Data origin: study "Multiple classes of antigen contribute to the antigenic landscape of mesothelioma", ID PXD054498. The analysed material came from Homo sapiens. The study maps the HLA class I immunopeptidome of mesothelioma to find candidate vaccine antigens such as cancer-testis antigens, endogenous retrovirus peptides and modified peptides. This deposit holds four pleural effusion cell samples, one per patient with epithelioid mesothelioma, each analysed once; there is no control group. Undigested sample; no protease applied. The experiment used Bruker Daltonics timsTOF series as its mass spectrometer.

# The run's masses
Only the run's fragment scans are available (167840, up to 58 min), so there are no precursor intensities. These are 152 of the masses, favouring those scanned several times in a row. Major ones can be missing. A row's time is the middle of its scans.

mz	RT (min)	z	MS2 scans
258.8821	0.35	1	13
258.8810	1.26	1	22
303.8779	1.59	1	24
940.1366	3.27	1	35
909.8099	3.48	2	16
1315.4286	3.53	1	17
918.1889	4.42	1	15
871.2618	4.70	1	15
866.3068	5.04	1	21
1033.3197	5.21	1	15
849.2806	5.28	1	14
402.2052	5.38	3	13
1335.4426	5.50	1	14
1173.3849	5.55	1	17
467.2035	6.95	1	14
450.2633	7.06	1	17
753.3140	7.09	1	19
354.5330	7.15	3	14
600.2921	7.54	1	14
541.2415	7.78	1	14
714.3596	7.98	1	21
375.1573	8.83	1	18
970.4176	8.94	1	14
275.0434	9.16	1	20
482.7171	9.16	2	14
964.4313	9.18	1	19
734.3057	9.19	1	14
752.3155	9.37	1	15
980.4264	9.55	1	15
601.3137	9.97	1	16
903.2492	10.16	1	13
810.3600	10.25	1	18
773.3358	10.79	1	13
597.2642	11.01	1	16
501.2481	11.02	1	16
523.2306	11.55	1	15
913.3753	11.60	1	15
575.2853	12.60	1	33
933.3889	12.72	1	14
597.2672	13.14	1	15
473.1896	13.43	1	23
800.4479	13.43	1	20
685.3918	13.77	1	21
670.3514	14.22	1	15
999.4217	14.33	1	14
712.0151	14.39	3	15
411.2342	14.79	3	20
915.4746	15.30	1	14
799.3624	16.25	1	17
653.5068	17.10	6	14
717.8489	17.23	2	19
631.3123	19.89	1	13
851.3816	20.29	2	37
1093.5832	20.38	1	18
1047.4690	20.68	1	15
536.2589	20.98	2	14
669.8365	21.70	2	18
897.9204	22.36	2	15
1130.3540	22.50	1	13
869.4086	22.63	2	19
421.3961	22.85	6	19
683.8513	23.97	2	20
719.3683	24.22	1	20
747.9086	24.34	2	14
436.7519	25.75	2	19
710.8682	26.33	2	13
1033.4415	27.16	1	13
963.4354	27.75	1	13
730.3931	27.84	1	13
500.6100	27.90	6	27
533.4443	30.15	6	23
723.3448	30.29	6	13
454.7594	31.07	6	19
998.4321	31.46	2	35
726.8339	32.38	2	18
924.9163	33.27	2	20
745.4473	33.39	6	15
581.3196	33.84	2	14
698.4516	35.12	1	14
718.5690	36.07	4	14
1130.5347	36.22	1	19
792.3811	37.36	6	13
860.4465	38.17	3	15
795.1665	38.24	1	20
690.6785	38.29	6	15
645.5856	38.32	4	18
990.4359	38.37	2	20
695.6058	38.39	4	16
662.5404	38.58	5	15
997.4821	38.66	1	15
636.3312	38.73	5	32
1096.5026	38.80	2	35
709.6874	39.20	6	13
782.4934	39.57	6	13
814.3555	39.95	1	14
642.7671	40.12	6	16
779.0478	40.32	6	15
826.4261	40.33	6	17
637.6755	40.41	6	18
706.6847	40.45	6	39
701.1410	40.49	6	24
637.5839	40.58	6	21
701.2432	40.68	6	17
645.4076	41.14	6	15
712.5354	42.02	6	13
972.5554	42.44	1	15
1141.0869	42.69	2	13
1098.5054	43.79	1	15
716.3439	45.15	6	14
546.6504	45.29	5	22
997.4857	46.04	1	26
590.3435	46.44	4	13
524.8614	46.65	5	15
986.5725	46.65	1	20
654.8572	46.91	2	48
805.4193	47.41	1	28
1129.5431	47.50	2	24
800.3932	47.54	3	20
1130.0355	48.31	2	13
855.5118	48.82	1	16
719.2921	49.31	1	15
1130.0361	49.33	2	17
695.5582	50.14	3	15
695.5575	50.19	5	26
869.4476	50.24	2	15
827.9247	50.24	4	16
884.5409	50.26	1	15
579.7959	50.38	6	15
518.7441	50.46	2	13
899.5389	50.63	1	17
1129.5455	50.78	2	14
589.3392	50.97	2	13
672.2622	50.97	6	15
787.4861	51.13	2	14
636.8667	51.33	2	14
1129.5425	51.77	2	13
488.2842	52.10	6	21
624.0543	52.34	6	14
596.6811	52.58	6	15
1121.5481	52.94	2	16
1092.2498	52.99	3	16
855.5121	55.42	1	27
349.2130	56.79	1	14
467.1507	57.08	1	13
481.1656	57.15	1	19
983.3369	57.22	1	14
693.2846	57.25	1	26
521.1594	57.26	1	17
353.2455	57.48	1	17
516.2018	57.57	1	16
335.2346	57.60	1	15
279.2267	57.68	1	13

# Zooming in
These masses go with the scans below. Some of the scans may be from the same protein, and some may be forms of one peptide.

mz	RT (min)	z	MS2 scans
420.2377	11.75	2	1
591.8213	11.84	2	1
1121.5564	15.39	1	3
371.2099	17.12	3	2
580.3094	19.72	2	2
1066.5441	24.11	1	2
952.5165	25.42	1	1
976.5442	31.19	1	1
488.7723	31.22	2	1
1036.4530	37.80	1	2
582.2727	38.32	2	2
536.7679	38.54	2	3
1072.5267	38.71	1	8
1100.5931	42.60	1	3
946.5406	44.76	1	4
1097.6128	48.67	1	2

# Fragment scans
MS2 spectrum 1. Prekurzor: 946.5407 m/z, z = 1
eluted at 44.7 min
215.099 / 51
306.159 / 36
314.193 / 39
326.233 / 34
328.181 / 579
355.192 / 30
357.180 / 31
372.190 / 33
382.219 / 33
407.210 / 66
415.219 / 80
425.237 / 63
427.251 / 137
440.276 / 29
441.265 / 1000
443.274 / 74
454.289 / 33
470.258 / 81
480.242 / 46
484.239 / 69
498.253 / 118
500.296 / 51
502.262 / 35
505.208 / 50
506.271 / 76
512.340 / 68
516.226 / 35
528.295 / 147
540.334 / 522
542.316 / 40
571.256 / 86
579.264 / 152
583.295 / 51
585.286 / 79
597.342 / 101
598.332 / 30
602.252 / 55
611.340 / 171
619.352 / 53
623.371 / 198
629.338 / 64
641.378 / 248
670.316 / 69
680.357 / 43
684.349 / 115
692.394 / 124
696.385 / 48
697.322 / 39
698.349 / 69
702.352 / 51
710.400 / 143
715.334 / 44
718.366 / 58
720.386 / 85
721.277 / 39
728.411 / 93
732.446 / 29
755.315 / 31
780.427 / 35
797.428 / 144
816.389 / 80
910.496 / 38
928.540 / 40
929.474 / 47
Annotated peaks:
b4: 441.265
b3: 328.181
b5: 540.334
b6: 641.378
b6-18: 623.371
b8-18: 797.428
b7-18: 710.400
b7: 728.411
y5: 506.271
a5: 512.340
y4: 407.210
y6: 619.352
b2: 215.099
p-18: 928.540
y3: 306.159
y7: 732.446
First choice: DVIIVTSSL (very strong)
Looks chimeric with: NAFDGPITI/1 at m/z 947.48, with y4 443.274, y5 500.296, b6 602.252, b7 715.334, b8 816.389

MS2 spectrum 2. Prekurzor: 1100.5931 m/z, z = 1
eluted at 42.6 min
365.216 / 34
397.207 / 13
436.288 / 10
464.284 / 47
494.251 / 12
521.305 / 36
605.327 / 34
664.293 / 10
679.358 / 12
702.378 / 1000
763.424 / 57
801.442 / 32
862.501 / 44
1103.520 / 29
Annotated peaks:
y7: 702.378
b8: 763.424
PPGLV internal: 464.284
b9: 862.501
PPGLVG internal: 521.305
y6: 605.327
AVPP internal: 365.216
y8: 801.442
First choice: EVAVPPGLVGY (very strong)

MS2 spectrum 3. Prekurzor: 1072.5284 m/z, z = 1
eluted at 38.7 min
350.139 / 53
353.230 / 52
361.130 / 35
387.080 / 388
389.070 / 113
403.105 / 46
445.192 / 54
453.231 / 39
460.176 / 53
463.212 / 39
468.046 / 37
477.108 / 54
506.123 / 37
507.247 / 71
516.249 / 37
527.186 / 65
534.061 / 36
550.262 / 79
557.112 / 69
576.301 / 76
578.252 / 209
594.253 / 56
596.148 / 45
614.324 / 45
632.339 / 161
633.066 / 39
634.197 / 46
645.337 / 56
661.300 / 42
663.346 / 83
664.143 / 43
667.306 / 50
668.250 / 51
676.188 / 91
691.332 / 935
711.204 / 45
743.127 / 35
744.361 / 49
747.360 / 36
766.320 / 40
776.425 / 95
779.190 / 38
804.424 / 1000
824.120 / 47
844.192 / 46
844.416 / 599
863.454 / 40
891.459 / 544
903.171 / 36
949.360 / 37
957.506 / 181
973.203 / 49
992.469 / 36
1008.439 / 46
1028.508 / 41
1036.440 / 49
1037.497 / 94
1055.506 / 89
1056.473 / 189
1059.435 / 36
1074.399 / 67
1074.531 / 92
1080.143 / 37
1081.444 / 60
Annotated peaks:
b7: 804.424
b6: 691.332
y7: 844.416
b8: 891.459
b5: 578.252
y8: 957.506
y5: 632.339
a7: 776.425
p-17: 1055.506
a6: 663.346
a5: 550.262
PDH internal: 350.139
y5-18: 614.324
a8: 863.454
y6: 747.360
First choice: DLPDHLLSY (very strong)

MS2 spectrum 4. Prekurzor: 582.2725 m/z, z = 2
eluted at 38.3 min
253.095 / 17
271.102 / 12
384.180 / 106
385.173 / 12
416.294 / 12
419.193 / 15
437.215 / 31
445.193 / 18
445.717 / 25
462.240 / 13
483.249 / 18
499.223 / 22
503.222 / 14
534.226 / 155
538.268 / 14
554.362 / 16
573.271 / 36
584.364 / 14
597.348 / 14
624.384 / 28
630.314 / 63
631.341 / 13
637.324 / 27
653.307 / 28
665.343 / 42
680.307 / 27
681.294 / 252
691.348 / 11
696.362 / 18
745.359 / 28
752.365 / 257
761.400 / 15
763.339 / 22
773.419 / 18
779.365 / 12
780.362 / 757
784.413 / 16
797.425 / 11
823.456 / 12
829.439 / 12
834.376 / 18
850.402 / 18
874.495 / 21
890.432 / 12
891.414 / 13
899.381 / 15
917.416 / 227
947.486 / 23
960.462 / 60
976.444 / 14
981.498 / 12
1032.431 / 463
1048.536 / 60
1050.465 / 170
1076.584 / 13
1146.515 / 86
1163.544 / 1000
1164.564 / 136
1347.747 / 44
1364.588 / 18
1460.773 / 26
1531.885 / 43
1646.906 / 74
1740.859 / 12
Annotated peaks:
p: 1163.544
b6: 780.362
b8: 1032.431
a6: 752.365
b5: 681.294
b7: 917.416
b4: 534.226
p iso1: 1164.564
y3: 384.180
y5: 630.314
y8: 1048.536
p-18^2: 573.271
y6: 745.359
b6-17: 763.339
DFVH internal: 499.223
y4: 483.249
HD internal: 253.095
b7-18: 899.381
b3: 419.193
First choice: DRFDFVHDL (very strong)

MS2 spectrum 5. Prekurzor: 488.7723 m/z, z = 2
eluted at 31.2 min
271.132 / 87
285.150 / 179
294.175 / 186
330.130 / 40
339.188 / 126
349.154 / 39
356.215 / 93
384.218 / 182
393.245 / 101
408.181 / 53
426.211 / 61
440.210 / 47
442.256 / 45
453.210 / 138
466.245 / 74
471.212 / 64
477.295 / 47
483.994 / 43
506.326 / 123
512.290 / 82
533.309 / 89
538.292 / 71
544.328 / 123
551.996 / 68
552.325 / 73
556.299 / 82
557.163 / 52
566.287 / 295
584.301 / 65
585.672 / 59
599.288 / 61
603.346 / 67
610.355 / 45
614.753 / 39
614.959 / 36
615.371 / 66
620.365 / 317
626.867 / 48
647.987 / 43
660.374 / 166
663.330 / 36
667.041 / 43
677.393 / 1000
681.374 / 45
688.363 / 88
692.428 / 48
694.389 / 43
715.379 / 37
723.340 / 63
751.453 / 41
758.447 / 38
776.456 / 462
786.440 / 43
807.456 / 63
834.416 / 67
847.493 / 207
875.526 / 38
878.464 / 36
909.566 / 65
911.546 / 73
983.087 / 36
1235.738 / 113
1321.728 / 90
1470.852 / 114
Annotated peaks:
y6: 677.393
y7: 776.456
y5: 620.365
b6-18: 566.287
y8: 847.493
y2: 294.175
VGNI internal: 384.218
GNI internal: 285.150
y6-17: 660.374
b5-18: 453.210
y4: 506.326
y3: 393.245
VGN internal: 271.132
a6: 556.299
y5-17: 603.346
b6: 584.301
b5: 471.212
First choice: EAVGNIVKF (very strong)

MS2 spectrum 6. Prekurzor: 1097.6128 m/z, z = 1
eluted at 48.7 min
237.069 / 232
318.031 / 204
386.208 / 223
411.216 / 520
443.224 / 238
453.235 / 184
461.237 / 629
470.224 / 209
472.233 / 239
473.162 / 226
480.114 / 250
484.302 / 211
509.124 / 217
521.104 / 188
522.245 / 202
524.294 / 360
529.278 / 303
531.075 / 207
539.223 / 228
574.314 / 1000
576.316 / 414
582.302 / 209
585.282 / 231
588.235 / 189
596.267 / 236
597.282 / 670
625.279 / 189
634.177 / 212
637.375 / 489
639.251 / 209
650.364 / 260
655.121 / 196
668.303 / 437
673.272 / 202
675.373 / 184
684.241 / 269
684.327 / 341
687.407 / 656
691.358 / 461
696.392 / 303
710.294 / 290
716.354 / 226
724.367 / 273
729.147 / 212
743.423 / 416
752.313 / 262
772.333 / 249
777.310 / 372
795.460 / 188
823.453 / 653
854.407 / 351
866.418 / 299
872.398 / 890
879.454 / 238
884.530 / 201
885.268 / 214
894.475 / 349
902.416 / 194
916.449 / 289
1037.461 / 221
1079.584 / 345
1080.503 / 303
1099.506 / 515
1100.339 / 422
Annotated peaks:
b5: 574.314
b6: 687.407
b4: 461.237
y3: 411.216
y5: 637.375
y4: 524.294
p-18: 1079.584
b4-18: 443.224
First choice: DVVFLITKY (strong)

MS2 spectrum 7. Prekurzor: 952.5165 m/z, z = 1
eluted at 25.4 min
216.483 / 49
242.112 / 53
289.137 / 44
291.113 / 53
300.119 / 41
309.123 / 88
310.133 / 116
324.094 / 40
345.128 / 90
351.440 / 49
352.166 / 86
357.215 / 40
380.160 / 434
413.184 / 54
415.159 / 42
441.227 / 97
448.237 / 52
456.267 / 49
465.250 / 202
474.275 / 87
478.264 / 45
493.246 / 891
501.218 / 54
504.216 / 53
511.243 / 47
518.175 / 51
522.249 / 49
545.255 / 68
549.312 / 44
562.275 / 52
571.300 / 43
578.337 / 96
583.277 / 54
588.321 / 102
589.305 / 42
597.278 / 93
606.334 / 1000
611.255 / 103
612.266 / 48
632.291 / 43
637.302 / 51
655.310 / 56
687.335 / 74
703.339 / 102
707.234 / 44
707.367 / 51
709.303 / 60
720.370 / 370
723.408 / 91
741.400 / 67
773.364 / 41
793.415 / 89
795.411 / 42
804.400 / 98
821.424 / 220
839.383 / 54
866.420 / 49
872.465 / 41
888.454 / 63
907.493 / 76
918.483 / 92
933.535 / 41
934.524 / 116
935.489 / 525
Annotated peaks:
b6: 606.334
b5: 493.246
p-17: 935.489
b4: 380.160
b7: 720.370
b8: 821.424
a5: 465.250
p-18: 934.524
b7-17: 703.339
b6-18: 588.321
b8-17: 804.400
a6: 578.337
a8: 793.415
b3: 309.123
a4: 352.166
y7-17: 741.400
b6-17: 589.305
First choice: GHNAIINTL (very strong)

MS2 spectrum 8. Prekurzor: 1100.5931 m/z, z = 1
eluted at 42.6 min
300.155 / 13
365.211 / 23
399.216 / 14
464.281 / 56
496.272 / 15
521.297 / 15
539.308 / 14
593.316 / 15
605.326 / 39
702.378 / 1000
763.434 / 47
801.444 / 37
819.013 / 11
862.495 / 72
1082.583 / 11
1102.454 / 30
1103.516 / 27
The same precursor as scan 2 and at about the same time. The peaks in common include scan 2's b8, b9, y6, y7 and y8.
Annotated peaks:
y7: 702.378
b9: 862.495
PPGLV internal: 464.281
b8: 763.434
y6: 605.326
y8: 801.444
AVPP internal: 365.211
b6: 593.316
b5: 496.272
PPGLVG internal: 521.297
b4: 399.216
b3: 300.155
p-18: 1082.583
First choice: EVAVPPGLVGY (very strong)

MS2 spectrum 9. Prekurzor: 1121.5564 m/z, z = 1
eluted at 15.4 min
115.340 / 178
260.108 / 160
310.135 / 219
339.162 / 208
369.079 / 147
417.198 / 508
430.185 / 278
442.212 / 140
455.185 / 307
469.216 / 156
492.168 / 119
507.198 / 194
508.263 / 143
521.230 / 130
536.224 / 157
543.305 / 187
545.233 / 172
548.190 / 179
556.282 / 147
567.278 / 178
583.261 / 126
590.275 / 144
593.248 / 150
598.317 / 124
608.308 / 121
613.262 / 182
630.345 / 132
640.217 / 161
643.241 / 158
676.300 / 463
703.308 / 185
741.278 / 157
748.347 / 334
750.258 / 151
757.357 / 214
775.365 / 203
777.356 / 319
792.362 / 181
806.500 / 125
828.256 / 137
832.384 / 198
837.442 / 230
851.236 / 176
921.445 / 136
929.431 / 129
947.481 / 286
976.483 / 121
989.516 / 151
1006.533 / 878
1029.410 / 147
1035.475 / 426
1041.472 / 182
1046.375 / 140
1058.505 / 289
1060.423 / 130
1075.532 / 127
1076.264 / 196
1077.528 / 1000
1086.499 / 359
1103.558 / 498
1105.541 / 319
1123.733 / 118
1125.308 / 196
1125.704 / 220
Annotated peaks:
y9: 1006.533
b4: 417.198
p-18: 1103.558
b6: 676.300
b7-18: 757.357
b7: 775.365
y9-17: 989.516
b9-18: 929.431
First choice: DTVTMQVTAR (very strong)

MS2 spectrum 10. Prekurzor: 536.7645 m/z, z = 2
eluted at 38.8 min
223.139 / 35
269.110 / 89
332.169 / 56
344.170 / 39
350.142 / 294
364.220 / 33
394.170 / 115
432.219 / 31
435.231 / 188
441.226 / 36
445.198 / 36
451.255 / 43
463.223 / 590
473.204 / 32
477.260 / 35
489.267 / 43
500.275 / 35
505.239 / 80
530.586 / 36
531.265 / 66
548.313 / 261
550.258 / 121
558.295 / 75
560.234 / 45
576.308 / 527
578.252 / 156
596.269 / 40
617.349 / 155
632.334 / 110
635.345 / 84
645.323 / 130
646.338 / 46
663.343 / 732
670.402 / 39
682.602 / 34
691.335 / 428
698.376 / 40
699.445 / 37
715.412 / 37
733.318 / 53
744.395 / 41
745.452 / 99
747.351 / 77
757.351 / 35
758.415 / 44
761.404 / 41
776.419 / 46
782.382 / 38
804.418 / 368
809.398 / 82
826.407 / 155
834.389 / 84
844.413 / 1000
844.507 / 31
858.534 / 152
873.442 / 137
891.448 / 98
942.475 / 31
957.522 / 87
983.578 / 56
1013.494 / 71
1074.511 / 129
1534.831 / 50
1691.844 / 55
The same neutral mass as scan 3, at another charge and at about the same time. Recurring here: that scan's b5, b6, b7, b8, y5 and y7.
Annotated peaks:
y7: 844.413
a6: 663.343
LPDH internal: 463.223
PDHLL internal: 576.308
b6: 691.335
b7: 804.418
PDH internal: 350.142
b5: 578.252
y7-18: 826.407
b8-18: 873.442
a5: 550.258
y5: 632.334
b8: 891.448
y2: 269.110
a7: 776.419
HLLS internal: 451.255
y4-18: 477.260
First choice: DLPDHLLSY (very strong)

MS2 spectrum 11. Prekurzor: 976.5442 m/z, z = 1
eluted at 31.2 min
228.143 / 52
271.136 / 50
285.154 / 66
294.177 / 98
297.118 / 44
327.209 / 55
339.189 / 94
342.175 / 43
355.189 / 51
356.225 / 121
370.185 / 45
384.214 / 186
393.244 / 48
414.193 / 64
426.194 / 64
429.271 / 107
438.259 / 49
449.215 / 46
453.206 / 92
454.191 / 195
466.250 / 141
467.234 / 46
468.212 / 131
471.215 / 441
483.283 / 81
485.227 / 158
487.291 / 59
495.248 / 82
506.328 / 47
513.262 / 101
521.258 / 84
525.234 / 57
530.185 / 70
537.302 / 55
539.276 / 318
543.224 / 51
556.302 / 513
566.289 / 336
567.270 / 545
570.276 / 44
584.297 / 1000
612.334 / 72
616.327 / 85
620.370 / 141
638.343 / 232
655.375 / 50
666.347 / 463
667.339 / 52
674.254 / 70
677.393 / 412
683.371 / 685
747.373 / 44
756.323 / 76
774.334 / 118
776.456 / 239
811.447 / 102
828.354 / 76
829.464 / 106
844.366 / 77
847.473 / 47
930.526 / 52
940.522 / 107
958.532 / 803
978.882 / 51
Same neutral mass as scan 5, in a different charge state and at about the same time. The peaks in common include scan 5's b5, b6, y2, y3, y4, y5, y6 and y7.
Annotated peaks:
b6: 584.297
p-18: 958.532
b7: 683.371
b6-17: 567.270
a6: 556.302
b7-17: 666.347
b5: 471.215
y6: 677.393
b6-18: 566.289
y7: 776.456
b5-17: 454.191
VGNI internal: 384.214
y5: 620.370
b8: 811.447
y2: 294.177
b5-18: 453.206
GNI internal: 285.154
b7-17 iso1: 667.339
VGN internal: 271.136
a7: 655.375
y3: 393.244
y4: 506.328
AVGN internal: 342.175
First choice: EAVGNIVKF (very strong)

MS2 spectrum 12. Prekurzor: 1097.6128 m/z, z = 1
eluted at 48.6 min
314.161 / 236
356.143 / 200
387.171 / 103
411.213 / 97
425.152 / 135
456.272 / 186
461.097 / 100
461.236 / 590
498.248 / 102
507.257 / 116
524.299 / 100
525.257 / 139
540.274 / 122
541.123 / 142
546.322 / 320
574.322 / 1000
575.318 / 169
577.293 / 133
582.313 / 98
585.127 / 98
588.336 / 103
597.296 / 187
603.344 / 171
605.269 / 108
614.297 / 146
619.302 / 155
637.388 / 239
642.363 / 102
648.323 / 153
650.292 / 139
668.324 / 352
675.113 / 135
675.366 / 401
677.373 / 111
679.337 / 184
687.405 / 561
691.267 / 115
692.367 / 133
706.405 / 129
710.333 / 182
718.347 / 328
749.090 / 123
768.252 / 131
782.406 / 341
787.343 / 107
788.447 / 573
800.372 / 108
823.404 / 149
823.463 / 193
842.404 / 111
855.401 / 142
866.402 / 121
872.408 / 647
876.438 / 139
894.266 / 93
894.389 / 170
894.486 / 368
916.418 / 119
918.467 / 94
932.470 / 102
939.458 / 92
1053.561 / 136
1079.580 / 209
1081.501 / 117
The same precursor as scan 6 and at about the same time. Recurring here: scan 6's b4, b5, b6, y3, y4 and y5.
Annotated peaks:
b5: 574.322
b4: 461.236
b7: 788.447
b6: 687.405
a5: 546.322
y5: 637.388
b3: 314.161
p-18: 1079.580
b5 iso1: 575.318
y4: 524.299
y3: 411.213
First choice: DVVFLITKY (very strong)

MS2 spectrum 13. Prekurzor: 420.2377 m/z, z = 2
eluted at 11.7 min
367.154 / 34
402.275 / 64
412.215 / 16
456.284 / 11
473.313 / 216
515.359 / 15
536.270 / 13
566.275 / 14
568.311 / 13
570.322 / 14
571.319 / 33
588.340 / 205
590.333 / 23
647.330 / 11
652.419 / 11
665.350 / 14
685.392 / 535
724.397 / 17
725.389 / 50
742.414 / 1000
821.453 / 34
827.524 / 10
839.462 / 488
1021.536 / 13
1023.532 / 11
Annotated peaks:
y7: 742.414
y6: 685.392
p: 839.462
y4: 473.313
y5: 588.340
y3: 402.275
y7-17: 725.389
b4: 367.154
y5-17: 571.319
y7-18: 724.397
PDAK internal: 412.215
b7: 665.350
b6: 566.275
y5-18: 570.322
b7-18: 647.330
y4-17: 456.284
First choice: PGPDAKVR (very strong)

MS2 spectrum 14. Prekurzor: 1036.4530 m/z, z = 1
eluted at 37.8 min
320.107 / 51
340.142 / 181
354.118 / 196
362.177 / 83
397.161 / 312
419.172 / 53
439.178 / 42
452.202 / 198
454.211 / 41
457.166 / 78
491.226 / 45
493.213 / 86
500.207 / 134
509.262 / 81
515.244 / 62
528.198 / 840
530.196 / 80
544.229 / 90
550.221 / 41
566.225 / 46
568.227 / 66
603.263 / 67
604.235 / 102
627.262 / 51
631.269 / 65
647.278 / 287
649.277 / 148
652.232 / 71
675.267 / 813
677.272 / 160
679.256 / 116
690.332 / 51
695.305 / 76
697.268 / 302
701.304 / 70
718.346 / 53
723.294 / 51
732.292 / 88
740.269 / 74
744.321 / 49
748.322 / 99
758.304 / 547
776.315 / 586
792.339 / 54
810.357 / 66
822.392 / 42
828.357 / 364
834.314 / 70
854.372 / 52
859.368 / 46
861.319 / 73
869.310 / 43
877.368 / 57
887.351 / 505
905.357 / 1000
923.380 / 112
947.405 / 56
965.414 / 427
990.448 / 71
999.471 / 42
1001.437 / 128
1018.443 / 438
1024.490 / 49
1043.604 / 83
Annotated peaks:
b8: 905.357
b5: 528.198
b6: 675.267
b7: 776.315
b7-18: 758.304
b8-18: 887.351
p-18: 1018.443
y8: 965.414
y7: 828.357
b4: 397.161
a6: 647.278
b3: 340.142
a5: 500.207
a7: 748.322
y4: 509.262
HMGM internal: 457.166
y7-18: 810.357
a8: 877.368
y8-18: 947.405
MGM internal: 320.107
First choice: AHMGMFTEL (very strong)

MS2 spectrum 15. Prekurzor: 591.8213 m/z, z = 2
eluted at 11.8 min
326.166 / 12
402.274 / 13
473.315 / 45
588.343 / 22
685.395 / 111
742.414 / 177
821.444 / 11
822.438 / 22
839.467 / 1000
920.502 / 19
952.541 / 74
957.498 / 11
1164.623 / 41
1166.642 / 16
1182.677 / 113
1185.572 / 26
Against scan 13, the neutral mass is about 343.17 Da heavier. Shared peaks include that scan's y3, y4, y5, y6 and y7.
Annotated peaks:
y8: 839.467
y7: 742.414
y6: 685.395
y9: 952.541
y4: 473.315
y8-17: 822.438
y5: 588.343
y3: 402.274
b3-18: 326.166
y8-18: 821.444
First choice: ETIPGPDAKVR (very strong)

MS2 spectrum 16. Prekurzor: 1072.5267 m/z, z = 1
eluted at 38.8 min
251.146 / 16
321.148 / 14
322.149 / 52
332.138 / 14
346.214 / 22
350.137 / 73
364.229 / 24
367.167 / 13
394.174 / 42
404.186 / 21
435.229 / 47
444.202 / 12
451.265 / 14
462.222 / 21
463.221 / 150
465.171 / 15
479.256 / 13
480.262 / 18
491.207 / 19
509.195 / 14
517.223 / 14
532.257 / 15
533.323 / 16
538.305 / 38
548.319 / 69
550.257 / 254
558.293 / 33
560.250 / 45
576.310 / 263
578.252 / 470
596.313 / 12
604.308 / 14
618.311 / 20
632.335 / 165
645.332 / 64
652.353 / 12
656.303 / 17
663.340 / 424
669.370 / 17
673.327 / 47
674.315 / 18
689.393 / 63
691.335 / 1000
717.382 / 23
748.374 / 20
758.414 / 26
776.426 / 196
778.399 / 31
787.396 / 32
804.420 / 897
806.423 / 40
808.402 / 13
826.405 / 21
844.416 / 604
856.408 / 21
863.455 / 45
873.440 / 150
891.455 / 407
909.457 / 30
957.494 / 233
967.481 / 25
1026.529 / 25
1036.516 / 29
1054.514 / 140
The same precursor as scan 3 and at about the same time. Recurring here: that scan's b5, b6, b7, b8, y5, y7 and y8.
Annotated peaks:
b6: 691.335
b7: 804.420
y7: 844.416
b5: 578.252
a6: 663.340
b8: 891.455
PDHLL internal: 576.310
a5: 550.257
y8: 957.494
a7: 776.426
y5: 632.335
LPDH internal: 463.221
b8-18: 873.440
p-18: 1054.514
PDH internal: 350.137
b6-18: 673.327
a8: 863.455
HLL internal: 364.229
y7-18: 826.405
HL internal: 251.146
HLLS internal: 451.265
DHLL internal: 479.256
First choice: DLPDHLLSY (very strong)

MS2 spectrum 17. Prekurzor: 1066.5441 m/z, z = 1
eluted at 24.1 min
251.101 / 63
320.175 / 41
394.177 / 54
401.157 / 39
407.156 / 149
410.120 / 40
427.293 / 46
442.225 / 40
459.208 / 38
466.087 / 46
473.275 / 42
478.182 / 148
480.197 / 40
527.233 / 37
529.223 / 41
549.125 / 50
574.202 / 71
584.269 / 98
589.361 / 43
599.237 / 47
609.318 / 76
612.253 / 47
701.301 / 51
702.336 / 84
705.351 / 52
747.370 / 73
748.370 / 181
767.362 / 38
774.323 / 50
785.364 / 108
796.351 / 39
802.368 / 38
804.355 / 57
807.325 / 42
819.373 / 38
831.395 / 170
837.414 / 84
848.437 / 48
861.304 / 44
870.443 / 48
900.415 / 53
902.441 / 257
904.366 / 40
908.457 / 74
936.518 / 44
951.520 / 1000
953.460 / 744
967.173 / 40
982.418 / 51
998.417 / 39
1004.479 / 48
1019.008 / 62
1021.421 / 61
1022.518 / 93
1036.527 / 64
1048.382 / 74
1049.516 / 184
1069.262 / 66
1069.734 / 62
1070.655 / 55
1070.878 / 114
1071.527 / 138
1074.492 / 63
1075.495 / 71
Annotated peaks:
y8: 951.520
p-17: 1049.516
b7-17: 831.395
b3: 407.156
b4: 478.182
b6: 747.370
a2: 251.101
b7: 848.437
y5: 589.361
y3: 320.175
First choice: DYQALRTSI (very strong)

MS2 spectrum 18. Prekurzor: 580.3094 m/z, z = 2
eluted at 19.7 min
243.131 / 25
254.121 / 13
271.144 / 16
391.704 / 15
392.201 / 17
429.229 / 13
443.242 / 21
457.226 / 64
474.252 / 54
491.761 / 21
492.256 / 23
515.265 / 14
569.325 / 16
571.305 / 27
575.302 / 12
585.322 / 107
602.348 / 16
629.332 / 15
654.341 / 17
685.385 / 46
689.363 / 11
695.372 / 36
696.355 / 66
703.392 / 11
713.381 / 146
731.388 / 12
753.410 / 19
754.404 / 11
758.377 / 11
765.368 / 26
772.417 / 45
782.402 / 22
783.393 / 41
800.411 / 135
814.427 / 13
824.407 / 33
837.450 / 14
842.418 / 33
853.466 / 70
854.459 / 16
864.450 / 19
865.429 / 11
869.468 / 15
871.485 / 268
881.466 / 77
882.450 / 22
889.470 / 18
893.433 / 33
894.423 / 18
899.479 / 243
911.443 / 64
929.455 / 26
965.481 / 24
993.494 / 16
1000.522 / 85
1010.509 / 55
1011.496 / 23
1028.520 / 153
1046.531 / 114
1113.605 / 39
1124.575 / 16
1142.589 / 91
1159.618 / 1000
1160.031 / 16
Annotated peaks:
p: 1159.618
a7: 871.485
b7: 899.479
b8: 1028.520
b5: 713.381
b6: 800.411
b4: 585.322
a8: 1000.522
b7-18: 881.466
b5-17: 696.355
b3: 457.226
b8-18: 1010.509
y6-18: 685.385
a6: 772.417
b6-17: 783.393
b5-18: 695.372
p-18^2: 571.305
y2-18: 243.131
b8-17: 1011.496
b7-17: 882.450
b6-18: 782.402
WKQ internal: 443.242
y7: 889.470
b6-17^2: 392.201
b6-18^2: 391.704
b2-17: 254.121
a3: 429.229
y5: 575.302
y6: 703.392
First choice: NRWKQSVEL (very strong)

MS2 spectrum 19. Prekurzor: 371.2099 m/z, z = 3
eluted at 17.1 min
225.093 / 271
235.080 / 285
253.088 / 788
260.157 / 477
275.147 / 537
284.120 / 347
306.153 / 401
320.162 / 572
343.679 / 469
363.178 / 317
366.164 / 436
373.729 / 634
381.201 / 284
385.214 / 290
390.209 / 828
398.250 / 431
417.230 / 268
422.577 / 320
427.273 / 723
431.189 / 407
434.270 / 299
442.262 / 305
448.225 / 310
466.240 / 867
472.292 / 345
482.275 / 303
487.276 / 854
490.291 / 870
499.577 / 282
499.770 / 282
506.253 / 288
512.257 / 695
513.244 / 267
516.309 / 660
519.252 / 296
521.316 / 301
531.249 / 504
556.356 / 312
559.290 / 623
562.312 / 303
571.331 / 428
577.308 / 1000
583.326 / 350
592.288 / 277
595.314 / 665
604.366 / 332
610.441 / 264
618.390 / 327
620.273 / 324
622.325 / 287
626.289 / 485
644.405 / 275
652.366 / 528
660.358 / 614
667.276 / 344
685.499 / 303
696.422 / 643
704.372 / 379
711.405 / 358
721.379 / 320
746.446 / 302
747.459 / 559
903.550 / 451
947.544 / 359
Annotated peaks:
y4: 490.291
b2: 253.088
y6^2: 373.729
b3: 366.164
b6-17: 704.372
y4-18: 472.292
y5: 618.390
b6: 721.379
y6: 746.446
b5: 622.325
b2-18: 235.080
a2: 225.093
First choice: DHIQKVMKL (very strong)

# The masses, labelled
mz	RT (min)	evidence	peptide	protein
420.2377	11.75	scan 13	PGPDAKVR	RNASEH2C
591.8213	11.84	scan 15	ETIPGPDAKVR	RNASEH2C
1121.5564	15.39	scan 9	DTVTMQVTAR	COPG1
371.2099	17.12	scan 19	DHIQKVMKL	COPG1
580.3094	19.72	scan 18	NRWKQSVEL	CLTC
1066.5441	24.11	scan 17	DYQALRTSI	CLTC
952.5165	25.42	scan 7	GHNAIINTL	PLRG1
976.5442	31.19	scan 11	EAVGNIVKF	COPG1
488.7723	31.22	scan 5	EAVGNIVKF	COPG1
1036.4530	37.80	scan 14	AHMGMFTEL	CLTC (or a close relative)
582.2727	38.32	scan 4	DRFDFVHDL	CLTC
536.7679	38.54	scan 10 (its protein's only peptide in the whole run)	DLPDHLLSY	UMAD1 (rests on one peptide)
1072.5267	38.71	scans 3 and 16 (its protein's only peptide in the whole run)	DLPDHLLSY	UMAD1 (rests on one peptide)
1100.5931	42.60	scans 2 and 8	EVAVPPGLVGY	RNASEH2C
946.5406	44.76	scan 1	DVIIVTSSL	COPG1 (or a close relative)
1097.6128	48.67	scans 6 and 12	DVVFLITKY	CLTC

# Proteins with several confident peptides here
- Scans 1, 5, 9, 11 and 19: 4 peptides of Coatomer subunit gamma-1 (COPG1, Q9Y678). These scans cover residues 101-109, 762-770, 799-807 and 850-859 of its 874 residues. 1 of the peptides could also come from a close relative.
- Scans 2, 8, 13 and 15: 3 peptides of Ribonuclease H2 subunit C (RNASEH2C, Q8TDP1). These scans cover residues 72-82 and 135-145 of its 164 residues.
- Scans 4, 6, 12, 14, 17 and 18: 5 peptides of Clathrin heavy chain 1 (CLTC, Q00610). These scans cover residues 271-279, 779-787, 1312-1320, 1476-1484 and 1519-1527 of its 1675 residues. 1 of the peptides could also come from a close relative.